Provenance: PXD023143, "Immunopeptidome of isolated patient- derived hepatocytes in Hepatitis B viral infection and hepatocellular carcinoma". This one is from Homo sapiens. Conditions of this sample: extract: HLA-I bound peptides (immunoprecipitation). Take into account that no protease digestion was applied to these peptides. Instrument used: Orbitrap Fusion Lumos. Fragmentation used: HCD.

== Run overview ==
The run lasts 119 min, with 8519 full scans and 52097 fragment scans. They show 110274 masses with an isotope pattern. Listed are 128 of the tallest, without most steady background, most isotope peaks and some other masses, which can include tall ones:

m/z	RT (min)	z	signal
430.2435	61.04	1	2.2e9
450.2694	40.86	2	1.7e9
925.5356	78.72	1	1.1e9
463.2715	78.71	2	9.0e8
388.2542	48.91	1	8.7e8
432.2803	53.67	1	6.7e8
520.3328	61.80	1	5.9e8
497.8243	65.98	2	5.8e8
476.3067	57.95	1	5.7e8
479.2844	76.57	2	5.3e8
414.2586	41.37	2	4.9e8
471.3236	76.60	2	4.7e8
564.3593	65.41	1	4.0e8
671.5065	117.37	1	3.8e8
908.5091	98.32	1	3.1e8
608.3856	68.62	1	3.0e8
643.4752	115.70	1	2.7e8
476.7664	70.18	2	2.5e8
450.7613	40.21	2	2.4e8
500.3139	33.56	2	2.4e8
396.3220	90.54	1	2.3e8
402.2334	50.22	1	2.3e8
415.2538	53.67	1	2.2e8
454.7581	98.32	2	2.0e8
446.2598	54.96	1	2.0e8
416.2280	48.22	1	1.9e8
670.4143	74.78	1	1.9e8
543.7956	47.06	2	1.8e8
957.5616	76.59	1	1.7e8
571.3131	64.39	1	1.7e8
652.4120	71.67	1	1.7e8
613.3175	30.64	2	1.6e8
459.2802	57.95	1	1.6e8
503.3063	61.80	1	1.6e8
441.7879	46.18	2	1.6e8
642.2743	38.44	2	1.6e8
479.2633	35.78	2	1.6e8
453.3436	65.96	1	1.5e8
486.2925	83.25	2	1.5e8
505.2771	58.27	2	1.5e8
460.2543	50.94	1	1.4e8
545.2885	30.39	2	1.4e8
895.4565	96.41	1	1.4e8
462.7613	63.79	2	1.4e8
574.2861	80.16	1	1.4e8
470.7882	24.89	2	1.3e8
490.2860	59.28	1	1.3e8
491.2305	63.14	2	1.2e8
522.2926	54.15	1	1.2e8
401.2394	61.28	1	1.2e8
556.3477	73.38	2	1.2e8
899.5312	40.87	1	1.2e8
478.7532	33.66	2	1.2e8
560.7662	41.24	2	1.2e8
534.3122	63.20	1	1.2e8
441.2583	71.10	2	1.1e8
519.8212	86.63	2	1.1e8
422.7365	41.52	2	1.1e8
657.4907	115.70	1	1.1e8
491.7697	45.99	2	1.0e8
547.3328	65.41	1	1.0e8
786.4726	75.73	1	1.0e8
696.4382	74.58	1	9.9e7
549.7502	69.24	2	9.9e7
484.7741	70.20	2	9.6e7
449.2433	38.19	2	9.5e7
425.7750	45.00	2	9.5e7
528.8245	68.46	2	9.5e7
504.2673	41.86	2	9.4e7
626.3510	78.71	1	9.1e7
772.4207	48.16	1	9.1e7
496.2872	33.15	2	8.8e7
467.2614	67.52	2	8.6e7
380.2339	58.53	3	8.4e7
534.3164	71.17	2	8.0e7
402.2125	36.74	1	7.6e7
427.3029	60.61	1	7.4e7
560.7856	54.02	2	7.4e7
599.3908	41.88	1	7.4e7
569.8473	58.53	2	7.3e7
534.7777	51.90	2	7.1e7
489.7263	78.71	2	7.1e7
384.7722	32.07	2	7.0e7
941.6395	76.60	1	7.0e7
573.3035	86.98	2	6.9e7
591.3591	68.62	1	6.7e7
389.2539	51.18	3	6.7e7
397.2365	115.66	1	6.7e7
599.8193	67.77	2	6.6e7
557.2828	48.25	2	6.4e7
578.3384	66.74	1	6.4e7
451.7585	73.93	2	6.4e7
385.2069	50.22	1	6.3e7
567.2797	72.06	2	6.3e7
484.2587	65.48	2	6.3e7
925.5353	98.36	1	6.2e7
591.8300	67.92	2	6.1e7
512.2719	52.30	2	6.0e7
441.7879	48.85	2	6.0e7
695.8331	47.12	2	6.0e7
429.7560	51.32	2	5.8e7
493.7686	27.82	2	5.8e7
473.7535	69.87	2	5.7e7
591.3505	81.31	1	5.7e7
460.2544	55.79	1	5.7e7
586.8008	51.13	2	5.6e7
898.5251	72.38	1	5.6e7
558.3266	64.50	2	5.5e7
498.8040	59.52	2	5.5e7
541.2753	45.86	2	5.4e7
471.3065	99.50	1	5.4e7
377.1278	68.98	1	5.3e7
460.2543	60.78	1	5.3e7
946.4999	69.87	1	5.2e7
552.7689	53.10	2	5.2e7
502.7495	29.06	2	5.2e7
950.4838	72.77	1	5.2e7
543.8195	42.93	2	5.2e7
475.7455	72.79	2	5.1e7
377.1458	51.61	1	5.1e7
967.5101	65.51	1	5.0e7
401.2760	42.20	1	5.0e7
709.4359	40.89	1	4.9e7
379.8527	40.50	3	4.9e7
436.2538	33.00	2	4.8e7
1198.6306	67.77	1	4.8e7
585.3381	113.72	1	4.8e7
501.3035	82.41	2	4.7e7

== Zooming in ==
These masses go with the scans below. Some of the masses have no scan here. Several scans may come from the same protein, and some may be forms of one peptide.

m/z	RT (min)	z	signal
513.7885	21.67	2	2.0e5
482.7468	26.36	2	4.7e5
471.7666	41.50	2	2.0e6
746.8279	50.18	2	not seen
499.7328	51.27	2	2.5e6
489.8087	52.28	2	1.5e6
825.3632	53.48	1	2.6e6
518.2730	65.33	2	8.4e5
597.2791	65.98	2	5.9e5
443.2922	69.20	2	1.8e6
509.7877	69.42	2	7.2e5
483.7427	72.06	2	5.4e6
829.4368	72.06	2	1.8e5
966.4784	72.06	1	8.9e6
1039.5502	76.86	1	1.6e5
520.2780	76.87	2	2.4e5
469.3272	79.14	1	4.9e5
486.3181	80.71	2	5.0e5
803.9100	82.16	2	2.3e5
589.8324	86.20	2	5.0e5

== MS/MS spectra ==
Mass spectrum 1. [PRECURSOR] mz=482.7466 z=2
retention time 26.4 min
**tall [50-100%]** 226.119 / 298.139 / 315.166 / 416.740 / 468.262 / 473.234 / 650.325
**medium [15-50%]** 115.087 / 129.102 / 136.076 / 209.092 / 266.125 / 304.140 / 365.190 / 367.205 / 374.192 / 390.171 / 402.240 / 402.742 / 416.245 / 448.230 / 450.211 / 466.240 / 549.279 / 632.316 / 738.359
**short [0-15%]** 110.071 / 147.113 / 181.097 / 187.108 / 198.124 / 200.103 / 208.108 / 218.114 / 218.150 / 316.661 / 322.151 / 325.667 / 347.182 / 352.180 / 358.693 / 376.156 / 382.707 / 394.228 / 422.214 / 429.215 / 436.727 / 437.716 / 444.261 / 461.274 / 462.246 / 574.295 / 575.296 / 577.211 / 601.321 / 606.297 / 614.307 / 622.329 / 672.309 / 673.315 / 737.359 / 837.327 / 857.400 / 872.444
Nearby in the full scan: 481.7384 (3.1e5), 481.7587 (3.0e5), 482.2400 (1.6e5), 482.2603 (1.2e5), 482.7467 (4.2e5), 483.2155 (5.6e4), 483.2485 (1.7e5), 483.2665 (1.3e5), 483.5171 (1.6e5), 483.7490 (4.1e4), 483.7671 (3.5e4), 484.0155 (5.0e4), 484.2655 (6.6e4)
Possible peptides:
1. SPHQVTPQA (99%)
Source protein: Histone-lysine N-methyltransferase, H3 lysine-36 specific (NSD1, Q96L73)
Peak identities: 110.07 = Imm-H; 200.10 = y2-H2O; 218.11 = y2; 298.14 = y3-NH3; 304.14 = b3-H2O; 315.17 = y3; 316.66 = b6-H2O++; 322.15 = b3; 325.67 = b6++; 365.19 = b7-H2O++; 374.19 = b7++; 422.21 = a4; 429.22 = b8-H2O++; 450.21 = b4; 462.25 = PHQV internal; 466.24 = HQVT internal; 549.28 = b5; 622.33 = a6; 632.32 = b6-H2O; 650.33 = b6

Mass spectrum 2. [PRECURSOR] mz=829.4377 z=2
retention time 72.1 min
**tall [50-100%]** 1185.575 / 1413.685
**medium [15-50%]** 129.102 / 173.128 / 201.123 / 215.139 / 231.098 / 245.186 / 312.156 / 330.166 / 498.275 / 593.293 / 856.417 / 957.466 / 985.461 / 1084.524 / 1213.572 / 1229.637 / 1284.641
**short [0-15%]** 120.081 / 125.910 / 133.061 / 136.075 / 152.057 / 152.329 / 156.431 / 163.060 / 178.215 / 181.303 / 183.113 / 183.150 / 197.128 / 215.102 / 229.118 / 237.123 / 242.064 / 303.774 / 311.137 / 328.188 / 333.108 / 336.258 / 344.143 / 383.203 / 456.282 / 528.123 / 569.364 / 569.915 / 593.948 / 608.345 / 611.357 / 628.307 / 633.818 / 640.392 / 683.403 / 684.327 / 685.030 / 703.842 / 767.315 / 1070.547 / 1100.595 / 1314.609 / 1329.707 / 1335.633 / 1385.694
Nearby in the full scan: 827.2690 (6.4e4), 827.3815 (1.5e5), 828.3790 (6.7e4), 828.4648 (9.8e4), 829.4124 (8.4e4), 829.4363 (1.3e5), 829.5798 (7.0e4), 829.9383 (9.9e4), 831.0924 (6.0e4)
Possible peptides:
1. VTEVEENRIDVEIL (99%)
Source protein: Desmocollin-1 (DSC1, Q08554), a common contaminant
Peak identities: 173.13 = a2; 183.11 = b2-H2O; 201.12 = b2; 215.10 = DV internal; 229.12 = EV internal; 231.10 = TE internal; 245.19 = y2; 312.16 = b3-H2O; 328.19 = IDV internal; 330.17 = b3; 344.14 = DVE internal; 593.29 = b10++; 633.82 = b11-H2O++; 683.40 = y6-H2O; 957.47 = b8; 1070.55 = b9; 1100.60 = y9; 1185.58 = b10; 1229.64 = y10; 1284.64 = b11; 1385.69 = a12; 1413.69 = b12

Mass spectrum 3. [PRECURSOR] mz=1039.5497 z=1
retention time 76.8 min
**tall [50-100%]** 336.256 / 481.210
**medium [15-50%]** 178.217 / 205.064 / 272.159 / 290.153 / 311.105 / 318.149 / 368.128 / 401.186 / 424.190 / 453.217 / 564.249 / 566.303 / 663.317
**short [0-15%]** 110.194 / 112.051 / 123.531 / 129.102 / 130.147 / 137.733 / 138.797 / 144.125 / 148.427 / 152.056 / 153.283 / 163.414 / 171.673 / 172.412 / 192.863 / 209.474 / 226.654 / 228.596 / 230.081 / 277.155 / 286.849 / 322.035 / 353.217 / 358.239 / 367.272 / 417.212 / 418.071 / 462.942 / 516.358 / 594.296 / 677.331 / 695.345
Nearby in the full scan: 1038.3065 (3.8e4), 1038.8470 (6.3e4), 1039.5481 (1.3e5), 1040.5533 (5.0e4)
Possible peptides:
1. IYM(+15.99)GITVNL (99%)
Source protein: WASH complex subunit 5 (WASHC5, Q12768)
Peak identities: 277.16 = b2; 417.21 = b4-CH4SO; 424.19 = b3; 453.22 = a4; 481.21 = b4; 566.30 = a5; 594.30 = b5; 677.33 = b6-H2O; 695.35 = b6

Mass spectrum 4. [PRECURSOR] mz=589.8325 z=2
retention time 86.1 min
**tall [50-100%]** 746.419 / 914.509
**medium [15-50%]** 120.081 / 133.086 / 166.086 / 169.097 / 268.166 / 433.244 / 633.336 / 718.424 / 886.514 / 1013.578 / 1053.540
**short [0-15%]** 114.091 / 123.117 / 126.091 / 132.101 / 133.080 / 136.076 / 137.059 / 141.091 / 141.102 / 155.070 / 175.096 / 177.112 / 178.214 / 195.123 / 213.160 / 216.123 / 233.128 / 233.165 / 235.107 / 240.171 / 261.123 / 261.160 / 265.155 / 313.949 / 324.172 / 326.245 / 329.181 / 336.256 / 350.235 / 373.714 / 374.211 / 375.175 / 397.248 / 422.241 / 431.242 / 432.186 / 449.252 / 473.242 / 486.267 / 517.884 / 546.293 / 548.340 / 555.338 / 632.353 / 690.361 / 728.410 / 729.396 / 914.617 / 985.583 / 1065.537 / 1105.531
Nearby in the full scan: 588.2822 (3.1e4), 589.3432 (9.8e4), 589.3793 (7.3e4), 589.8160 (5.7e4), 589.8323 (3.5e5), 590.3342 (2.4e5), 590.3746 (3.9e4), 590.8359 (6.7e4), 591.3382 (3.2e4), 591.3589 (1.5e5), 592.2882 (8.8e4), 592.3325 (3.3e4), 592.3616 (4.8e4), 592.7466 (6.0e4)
Possible peptides:
1. RLSEFIPAVF (99%)
Source protein: WASH complex subunit 5 (WASHC5, Q12768)
Peak identities: 120.08 = Imm-F; 141.10 = PA-CO internal; 166.09 = y1; 169.10 = PA internal; 233.17 = FI-CO internal; 261.16 = FI internal; 265.16 = y2; 268.17 = PAV internal; 373.71 = b6++; 422.24 = b7++; 433.24 = y4; 486.27 = b4; 633.34 = b5; 718.42 = a6; 728.41 = b6-H2O; 729.40 = b6-NH3; 746.42 = b6; 886.51 = a8; 914.51 = b8; 985.58 = a9; 1013.58 = b9

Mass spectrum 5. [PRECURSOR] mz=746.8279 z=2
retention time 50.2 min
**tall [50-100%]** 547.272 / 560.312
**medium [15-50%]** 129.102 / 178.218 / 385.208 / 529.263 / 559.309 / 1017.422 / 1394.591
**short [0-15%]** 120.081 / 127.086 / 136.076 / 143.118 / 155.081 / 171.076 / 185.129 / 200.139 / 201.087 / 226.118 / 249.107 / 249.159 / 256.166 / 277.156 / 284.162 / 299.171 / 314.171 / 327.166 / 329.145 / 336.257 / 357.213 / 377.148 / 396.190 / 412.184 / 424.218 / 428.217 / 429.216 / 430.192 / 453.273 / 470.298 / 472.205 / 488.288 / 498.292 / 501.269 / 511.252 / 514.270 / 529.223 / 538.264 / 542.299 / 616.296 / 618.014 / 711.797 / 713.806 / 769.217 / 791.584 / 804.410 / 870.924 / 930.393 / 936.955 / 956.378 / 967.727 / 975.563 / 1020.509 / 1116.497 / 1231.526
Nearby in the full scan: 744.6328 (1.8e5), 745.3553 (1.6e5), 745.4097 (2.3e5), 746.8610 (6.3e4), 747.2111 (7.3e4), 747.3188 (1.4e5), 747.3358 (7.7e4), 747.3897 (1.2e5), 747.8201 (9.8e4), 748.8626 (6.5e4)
Possible peptides: none found

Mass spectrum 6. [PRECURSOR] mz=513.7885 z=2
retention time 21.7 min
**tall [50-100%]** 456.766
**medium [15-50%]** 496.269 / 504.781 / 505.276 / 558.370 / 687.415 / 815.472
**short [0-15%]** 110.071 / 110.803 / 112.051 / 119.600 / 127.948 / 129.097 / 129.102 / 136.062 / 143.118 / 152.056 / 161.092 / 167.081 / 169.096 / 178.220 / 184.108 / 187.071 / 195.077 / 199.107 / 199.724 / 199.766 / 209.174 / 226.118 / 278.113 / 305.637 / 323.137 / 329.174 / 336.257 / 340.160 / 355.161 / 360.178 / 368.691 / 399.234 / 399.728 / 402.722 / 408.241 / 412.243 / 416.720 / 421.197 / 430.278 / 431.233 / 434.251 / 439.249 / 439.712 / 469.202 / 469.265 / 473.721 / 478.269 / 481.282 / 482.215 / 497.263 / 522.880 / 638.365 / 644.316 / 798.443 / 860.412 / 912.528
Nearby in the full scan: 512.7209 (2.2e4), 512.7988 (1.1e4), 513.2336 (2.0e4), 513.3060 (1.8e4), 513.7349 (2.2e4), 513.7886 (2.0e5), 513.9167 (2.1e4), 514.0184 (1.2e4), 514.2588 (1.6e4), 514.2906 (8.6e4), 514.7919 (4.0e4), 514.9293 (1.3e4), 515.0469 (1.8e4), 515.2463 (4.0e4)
Possible peptides:
1. NPQEKRLAA (99%)
Source protein: Ephrin-A1 (EFNA1, P20827)
Peak identities: 161.09 = y2; 184.11 = a2; 195.08 = b2-NH3; 226.12 = PQ internal; 323.14 = b3-NH3; 340.16 = b3; 355.16 = PQE internal; 368.69 = b6-NH3++; 399.23 = y7-H2O++; 399.73 = y7-NH3++; 408.24 = y7++; 430.28 = y4; 456.77 = y8++; 469.20 = b4; 469.27 = b8++; 504.78 = prec-H2O++; 505.28 = prec-NH3++; 558.37 = y5; 687.42 = y6; 798.44 = y7-NH3; 815.47 = y7; 912.53 = y8

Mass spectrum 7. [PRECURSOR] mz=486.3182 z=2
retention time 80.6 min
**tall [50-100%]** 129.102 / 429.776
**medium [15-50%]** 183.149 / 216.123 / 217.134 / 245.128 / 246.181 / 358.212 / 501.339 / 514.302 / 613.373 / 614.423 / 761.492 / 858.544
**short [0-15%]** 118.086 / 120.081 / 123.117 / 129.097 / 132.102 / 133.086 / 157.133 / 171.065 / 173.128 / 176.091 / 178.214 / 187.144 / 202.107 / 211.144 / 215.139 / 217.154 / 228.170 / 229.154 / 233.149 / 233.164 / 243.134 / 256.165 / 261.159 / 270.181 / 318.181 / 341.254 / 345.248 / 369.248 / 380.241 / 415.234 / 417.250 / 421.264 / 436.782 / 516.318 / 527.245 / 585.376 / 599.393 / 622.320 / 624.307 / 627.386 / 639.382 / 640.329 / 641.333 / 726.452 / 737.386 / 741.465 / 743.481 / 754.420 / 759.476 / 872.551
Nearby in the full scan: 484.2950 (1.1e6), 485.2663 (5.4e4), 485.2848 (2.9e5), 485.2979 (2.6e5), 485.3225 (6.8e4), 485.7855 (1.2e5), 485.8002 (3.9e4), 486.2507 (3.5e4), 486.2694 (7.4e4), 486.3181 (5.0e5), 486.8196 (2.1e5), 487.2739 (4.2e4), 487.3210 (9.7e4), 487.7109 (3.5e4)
Possible peptides:
1. IPFIGVVKV (99%)
Source protein: Phosphofurin acidic cluster sorting protein 1 (PACS1, Q6VY07)
Peak identities: 118.09 = y1; 120.08 = Imm-F; 183.15 = a2; 211.14 = b2; 217.13 = PF-CO internal; 228.17 = y2-H2O; 229.15 = y2-NH3; 233.16 = FI-CO internal; 245.13 = PF internal; 246.18 = y2; 256.17 = GVV internal; 261.16 = FI internal; 270.18 = IGV internal; 318.18 = FIG internal; 345.25 = y3; 358.21 = b3; 369.25 = IGVV internal; 415.23 = PFIG internal; 417.25 = FIGV internal; 421.26 = y8-NH3++; 429.78 = y8++; 501.34 = y5; 514.30 = PFIGV internal; 599.39 = a6; 613.37 = PFIGVV internal; 614.42 = y6; 627.39 = b6; 726.45 = b7; 761.49 = y7; 858.54 = y8

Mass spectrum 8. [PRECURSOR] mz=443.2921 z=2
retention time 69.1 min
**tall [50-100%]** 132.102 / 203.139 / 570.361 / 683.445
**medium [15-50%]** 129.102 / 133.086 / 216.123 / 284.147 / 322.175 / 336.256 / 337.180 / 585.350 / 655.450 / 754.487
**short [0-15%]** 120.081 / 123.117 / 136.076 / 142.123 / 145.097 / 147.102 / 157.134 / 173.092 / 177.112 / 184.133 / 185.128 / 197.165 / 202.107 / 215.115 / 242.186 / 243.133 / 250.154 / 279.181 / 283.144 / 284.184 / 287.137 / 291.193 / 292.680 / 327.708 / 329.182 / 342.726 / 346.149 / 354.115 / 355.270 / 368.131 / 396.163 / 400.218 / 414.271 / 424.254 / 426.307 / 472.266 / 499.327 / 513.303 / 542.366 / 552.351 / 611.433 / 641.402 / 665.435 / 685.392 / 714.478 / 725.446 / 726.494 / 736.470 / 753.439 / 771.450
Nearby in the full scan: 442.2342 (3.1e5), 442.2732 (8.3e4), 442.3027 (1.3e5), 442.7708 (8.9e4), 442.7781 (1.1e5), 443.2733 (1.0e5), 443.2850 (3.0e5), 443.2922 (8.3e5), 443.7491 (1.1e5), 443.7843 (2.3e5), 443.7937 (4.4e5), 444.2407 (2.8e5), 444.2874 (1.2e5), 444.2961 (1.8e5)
Possible peptides:
1. KLLGSALAL (98%)
Source protein: NADPH oxidase 2 (CYBB, P04839)
Peak identities: 132.10 = y1; 185.13 = y2-H2O; 203.14 = y2; 242.19 = b2; 329.18 = LGSA internal; 355.27 = b3; 499.33 = b5; 513.30 = y6-H2O; 542.37 = a6; 552.35 = b6-H2O; 570.36 = b6; 655.45 = a7; 665.44 = b7-H2O; 683.45 = b7; 736.47 = b8-H2O; 754.49 = b8

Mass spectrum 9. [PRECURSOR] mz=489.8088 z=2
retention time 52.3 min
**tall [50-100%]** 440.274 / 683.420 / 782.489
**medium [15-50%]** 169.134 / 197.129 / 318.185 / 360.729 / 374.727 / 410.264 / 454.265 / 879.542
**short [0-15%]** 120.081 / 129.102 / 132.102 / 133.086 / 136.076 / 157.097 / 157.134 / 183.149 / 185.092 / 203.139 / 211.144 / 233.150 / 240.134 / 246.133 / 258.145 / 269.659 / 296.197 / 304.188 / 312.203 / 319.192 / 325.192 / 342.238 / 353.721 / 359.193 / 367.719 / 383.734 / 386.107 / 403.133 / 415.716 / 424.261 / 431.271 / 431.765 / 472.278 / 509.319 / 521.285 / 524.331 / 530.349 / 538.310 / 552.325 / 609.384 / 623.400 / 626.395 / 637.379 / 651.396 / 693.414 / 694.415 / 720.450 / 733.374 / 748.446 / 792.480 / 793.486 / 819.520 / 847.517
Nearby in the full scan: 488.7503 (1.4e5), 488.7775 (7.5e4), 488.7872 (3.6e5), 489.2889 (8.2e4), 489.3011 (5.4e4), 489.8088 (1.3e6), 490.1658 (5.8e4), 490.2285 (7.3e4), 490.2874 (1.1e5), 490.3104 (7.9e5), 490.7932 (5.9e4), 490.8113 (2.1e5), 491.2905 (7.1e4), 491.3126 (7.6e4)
Possible peptides:
1. VPVGRQPII (99%)
Source protein: Serine/threonine-protein kinase LATS1 (LATS1, O95835)
Peak identities: 129.10 = VG-CO internal; 132.10 = y1; 157.10 = VG internal; 169.13 = a2; 183.15 = PI-CO internal; 197.13 = b2; 211.14 = PI internal; 296.20 = b3; 319.19 = b6++; 342.24 = y3; 367.72 = b7++; 424.26 = b8++; 431.77 = y8-NH3++; 440.27 = y8++; 509.32 = b5; 538.31 = PVGRQ internal; 609.38 = a6; 626.40 = y5; 637.38 = b6; 683.42 = y6; 782.49 = y7; 819.52 = a8; 847.52 = b8; 879.54 = y8

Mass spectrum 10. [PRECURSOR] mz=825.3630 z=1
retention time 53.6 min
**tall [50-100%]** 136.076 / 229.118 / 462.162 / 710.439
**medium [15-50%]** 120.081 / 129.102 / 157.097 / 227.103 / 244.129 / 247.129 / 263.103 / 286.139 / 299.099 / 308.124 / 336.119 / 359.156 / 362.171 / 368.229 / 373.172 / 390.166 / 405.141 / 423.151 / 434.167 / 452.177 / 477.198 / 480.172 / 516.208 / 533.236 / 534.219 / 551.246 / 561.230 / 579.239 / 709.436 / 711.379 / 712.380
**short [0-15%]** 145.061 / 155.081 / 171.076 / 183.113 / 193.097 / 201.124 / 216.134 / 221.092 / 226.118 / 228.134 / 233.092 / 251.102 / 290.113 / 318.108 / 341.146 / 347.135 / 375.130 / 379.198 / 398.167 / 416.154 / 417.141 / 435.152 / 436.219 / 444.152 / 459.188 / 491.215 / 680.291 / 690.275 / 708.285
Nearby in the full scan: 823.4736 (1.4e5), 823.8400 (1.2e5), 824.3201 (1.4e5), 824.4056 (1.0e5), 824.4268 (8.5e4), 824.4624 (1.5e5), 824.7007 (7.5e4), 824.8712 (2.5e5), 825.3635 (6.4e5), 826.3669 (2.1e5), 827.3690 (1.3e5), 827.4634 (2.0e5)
Possible peptides:
1. DGYSGVEV (90%)
Source protein: Small ribosomal subunit protein uS3 (RPS3, P23396)
Peak identities: 136.08 = Imm-Y; 145.06 = a2; 226.12 = SGV-H2O internal; 229.12 = y2-H2O; 244.13 = SGV internal; 247.13 = y2; 286.14 = GVE internal; 308.12 = a3; 336.12 = b3; 373.17 = SGVE internal; 405.14 = b4-H2O; 423.15 = b4; 452.18 = a5; 462.16 = b5-H2O; 480.17 = b5; 551.25 = a6; 561.23 = b6-H2O; 579.24 = b6; 680.29 = a7; 690.28 = b7-H2O; 708.29 = b7

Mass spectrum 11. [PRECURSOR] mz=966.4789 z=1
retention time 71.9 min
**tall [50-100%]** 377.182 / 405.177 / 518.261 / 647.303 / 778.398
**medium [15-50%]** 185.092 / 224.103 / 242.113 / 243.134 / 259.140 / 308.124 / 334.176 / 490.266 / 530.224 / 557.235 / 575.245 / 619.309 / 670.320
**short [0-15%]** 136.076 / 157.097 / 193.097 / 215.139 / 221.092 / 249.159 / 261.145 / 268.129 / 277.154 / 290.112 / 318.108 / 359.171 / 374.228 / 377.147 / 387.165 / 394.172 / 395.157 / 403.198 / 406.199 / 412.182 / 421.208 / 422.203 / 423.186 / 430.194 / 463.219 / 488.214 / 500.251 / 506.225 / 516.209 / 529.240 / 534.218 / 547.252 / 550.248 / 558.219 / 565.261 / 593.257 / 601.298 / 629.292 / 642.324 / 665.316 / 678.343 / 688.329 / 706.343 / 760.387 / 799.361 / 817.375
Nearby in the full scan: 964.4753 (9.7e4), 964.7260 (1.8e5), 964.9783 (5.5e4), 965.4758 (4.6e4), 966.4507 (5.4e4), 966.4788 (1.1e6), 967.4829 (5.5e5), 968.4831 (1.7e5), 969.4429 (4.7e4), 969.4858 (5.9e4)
Possible peptides:
1. STPSGYLEL (98%)
Source protein: NBPF family member NBPF1 (NBPF1, Q3BBV0) (or a close relative)
Peak identities: 136.08 = Imm-Y; 243.13 = y2-H2O; 261.15 = y2; 374.23 = y3; 412.18 = b5-H2O; 430.19 = b5; 565.26 = a6; 575.25 = b6-H2O; 593.26 = b6; 678.34 = a7; 688.33 = b7-H2O; 706.34 = b7; 760.39 = y7-H2O; 778.40 = y7; 817.38 = b8-H2O

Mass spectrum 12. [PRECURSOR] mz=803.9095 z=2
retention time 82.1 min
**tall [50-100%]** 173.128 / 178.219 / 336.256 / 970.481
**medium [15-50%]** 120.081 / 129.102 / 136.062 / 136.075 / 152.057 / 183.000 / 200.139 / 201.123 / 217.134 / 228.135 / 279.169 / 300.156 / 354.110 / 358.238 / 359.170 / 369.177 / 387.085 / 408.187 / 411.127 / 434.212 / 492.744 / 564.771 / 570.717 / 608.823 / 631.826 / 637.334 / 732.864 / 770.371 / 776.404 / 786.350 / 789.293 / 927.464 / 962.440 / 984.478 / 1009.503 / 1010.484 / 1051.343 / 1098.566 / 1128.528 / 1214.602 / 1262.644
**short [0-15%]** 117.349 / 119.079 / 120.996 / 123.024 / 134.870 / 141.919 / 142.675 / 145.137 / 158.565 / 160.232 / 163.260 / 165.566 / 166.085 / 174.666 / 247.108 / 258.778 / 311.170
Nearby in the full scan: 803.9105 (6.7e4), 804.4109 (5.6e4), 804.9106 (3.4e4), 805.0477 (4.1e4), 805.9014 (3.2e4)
Possible peptides:
1. SISGPGVDKEPFNLF (99%)
Source protein: Desmocollin-1 (DSC1, Q08554), a common contaminant
Peak identities: 120.08 = Imm-F; 166.09 = y1; 173.13 = a2; 201.12 = b2; 279.17 = y2; 311.17 = GPGV internal; 359.17 = PFN internal; 369.18 = PGVD internal; 631.83 = y11++; 637.33 = y5; 970.48 = b10; 1009.50 = y8; 1214.60 = b12; 1262.64 = y11

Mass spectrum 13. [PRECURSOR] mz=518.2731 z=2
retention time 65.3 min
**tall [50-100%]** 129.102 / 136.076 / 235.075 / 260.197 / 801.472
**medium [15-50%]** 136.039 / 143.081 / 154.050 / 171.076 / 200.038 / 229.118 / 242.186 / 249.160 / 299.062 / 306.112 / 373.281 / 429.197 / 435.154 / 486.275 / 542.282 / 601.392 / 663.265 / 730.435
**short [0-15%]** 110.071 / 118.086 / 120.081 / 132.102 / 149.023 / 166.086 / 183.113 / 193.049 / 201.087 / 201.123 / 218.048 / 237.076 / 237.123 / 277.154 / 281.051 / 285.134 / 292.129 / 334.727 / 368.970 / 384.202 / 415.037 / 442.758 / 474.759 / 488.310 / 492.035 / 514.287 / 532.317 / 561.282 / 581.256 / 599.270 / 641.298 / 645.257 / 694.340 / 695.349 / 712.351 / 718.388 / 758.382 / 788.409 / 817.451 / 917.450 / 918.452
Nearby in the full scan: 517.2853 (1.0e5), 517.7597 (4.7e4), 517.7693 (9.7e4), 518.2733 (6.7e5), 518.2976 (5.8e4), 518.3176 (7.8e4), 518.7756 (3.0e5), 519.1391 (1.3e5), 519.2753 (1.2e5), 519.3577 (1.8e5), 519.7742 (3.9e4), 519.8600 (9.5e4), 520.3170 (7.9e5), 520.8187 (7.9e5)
Possible peptides:
1. SM(+15.99)AELDIKL (99%)
Source protein: RAD50-interacting protein 1 (RINT1, Q6NUQ1)
Peak identities: 132.10 = y1; 171.08 = b2-CH4SO; 235.08 = b2; 242.19 = y2-H2O; 260.20 = y2; 306.11 = b3; 373.28 = y3; 429.20 = AELD internal; 435.15 = b4; 442.76 = y8-CH4SO++; 474.76 = y8++; 486.28 = prec-CH4SO++; 488.31 = y4; 599.27 = b6-CH4SO; 601.39 = y5; 645.26 = b6-H2O; 663.27 = b6; 712.35 = b7-CH4SO; 730.44 = y6; 801.47 = y7

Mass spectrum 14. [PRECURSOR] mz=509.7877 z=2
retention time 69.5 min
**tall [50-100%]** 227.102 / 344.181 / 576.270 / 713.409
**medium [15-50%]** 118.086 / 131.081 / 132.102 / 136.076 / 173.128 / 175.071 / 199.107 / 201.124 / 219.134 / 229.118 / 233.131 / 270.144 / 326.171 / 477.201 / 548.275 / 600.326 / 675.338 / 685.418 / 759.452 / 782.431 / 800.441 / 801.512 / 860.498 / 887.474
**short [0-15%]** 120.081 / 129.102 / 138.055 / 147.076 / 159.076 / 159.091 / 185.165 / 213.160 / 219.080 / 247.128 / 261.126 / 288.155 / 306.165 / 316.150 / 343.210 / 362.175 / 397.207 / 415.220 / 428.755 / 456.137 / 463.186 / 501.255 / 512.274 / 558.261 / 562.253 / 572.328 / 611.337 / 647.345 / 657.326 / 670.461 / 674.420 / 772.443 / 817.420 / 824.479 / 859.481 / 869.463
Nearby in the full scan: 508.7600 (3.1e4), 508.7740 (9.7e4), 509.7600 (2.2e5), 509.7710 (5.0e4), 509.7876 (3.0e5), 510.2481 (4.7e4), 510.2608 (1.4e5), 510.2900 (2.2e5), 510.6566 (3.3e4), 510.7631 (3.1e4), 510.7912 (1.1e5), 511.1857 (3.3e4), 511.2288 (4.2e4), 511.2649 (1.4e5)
Possible peptides:
1. SAWRVISSI (99%)
Source protein: 14-3-3 protein theta (YWHAQ, P27348)
Peak identities: 131.08 = a2; 132.10 = y1; 159.08 = b2; 159.09 = Imm-W; 201.12 = y2-H2O; 219.13 = y2; 288.16 = y3-H2O; 306.17 = y3; 501.26 = b4; 572.33 = a5; 600.33 = b5; 674.42 = y6; 685.42 = a6; 713.41 = b6; 772.44 = a7; 782.43 = b7-H2O; 800.44 = b7; 859.48 = a8; 860.50 = y7; 869.46 = b8-H2O; 887.47 = b8

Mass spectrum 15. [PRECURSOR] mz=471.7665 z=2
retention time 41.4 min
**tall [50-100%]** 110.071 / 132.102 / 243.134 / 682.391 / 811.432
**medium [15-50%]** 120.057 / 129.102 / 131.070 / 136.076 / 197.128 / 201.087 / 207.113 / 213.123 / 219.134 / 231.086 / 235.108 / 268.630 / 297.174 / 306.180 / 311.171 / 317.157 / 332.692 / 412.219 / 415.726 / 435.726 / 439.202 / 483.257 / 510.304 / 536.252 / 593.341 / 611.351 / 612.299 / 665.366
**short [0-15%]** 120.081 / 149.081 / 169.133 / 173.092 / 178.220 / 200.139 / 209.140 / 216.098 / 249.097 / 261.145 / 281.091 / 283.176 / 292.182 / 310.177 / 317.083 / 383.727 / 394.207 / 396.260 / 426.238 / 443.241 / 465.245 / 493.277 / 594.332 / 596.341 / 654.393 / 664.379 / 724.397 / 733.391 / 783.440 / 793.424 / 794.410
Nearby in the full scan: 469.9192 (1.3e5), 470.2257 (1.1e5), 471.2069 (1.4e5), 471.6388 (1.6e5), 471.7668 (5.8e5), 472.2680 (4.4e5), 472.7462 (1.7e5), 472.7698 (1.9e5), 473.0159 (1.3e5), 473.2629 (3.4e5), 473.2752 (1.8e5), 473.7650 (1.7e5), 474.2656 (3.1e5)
Possible peptides:
1. KAPVNTAEL (99%)
Source protein: BRCA2 and CDKN1A-interacting protein (BCCIP, Q9P287)
Peak identities: 132.10 = y1; 169.13 = PV-CO internal; 173.09 = TA internal; 197.13 = PV internal; 200.14 = b2; 201.09 = AE internal; 216.10 = NT internal; 243.13 = y2-H2O; 261.15 = y2; 297.17 = b6-H2O++; 306.18 = b6++; 311.17 = PVN internal; 332.69 = b7-H2O++; 396.26 = b4; 412.22 = PVNT internal; 483.26 = PVNTA internal; 493.28 = b5-NH3; 510.30 = b5; 593.34 = b6-H2O; 611.35 = b6; 612.30 = PVNTAE internal; 654.39 = a7; 664.38 = b7-H2O; 665.37 = b7-NH3; 682.39 = b7; 783.44 = a8; 793.42 = b8-H2O; 794.41 = b8-NH3; 811.43 = b8

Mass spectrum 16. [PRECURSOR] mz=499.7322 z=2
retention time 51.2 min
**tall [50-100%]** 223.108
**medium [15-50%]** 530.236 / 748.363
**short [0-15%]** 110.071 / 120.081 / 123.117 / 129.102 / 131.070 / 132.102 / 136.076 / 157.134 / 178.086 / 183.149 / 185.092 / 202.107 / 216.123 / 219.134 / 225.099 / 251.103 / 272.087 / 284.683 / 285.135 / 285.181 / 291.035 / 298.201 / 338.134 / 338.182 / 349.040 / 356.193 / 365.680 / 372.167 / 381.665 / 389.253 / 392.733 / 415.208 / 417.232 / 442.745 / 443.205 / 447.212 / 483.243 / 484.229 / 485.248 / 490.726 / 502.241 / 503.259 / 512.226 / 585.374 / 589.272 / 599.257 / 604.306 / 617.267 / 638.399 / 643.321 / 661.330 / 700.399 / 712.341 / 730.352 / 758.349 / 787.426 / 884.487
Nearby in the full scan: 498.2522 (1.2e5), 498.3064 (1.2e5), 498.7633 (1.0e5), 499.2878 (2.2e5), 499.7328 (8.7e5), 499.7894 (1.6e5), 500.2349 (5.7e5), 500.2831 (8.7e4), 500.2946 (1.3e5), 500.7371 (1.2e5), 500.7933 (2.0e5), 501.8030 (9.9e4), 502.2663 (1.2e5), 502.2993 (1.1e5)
Possible peptides:
1. SYSGTFHSL (99%)
Source protein: NBPF family member NBPF1 (NBPF1, Q3BBV0)
Peak identities: 110.07 = Imm-H; 120.08 = Imm-F; 132.10 = y1; 136.08 = Imm-Y; 219.13 = y2; 223.11 = a2; 225.10 = HS internal; 251.10 = b2; 285.14 = FH internal; 338.13 = b3; 338.18 = y3-H2O; 356.19 = y3; 365.68 = y7-H2O++; 372.17 = FHS internal; 381.67 = b7-H2O++; 443.21 = GTFH internal; 447.21 = y8-H2O++; 485.25 = y4-H2O; 490.73 = prec-H2O++; 503.26 = y4; 604.31 = y5; 643.32 = y6-H2O; 661.33 = y6; 730.35 = y7-H2O; 748.36 = y7

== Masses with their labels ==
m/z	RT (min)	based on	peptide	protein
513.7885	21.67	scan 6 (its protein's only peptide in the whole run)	NPQEKRLAA	EFNA1 (rests on one peptide)
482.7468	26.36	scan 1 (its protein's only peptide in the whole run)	SPHQVTPQA	NSD1 (rests on one peptide)
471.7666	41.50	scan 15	KAPVNTAEL	BCCIP
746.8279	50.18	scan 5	unknown	-
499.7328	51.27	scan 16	SYSGTFHSL	NBPF1
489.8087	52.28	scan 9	VPVGRQPII	LATS1
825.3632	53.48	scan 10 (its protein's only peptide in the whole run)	DGYSGVEV	RPS3 (rests on one peptide)
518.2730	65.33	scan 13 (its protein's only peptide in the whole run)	SM(+15.99)AELDIKL	RINT1 (rests on one peptide)
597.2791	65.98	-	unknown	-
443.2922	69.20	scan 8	KLLGSALAL	CYBB
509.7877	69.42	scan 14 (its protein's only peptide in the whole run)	SAWRVISSI	YWHAQ (rests on one peptide)
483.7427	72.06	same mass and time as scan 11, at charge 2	STPSGYLEL	NBPF1 (or a close relative)
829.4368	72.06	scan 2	VTEVEENRIDVEIL	DSC1, a contaminant
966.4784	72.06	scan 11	STPSGYLEL	NBPF1 (or a close relative)
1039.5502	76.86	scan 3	IYM(+15.99)GITVNL	WASHC5
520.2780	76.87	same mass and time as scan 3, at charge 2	IYM(+15.99)GITVNL	WASHC5
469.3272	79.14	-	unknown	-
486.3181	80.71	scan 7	IPFIGVVKV	PACS1
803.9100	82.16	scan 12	SISGPGVDKEPFNLF	DSC1, a contaminant
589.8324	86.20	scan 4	RLSEFIPAVF	WASHC5

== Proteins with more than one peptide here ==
- Scans 2 and 12: 2 peptides of Desmocollin-1 (DSC1, Q08554), a common contaminant. These scans cover residues 171-185 and 360-373 of its 894 residues.
- Scans 3 and 4: 2 peptides of WASH complex subunit 5 (WASHC5, Q12768). These scans cover residues 31-40 and 292-300 of its 1159 residues.
- Scans 11 and 16: 2 peptides of NBPF family member NBPF1 (NBPF1, Q3BBV0). These scans cover residues 851-859 and 912-920 of its 1214 residues. 1 of the peptides could also come from a close relative.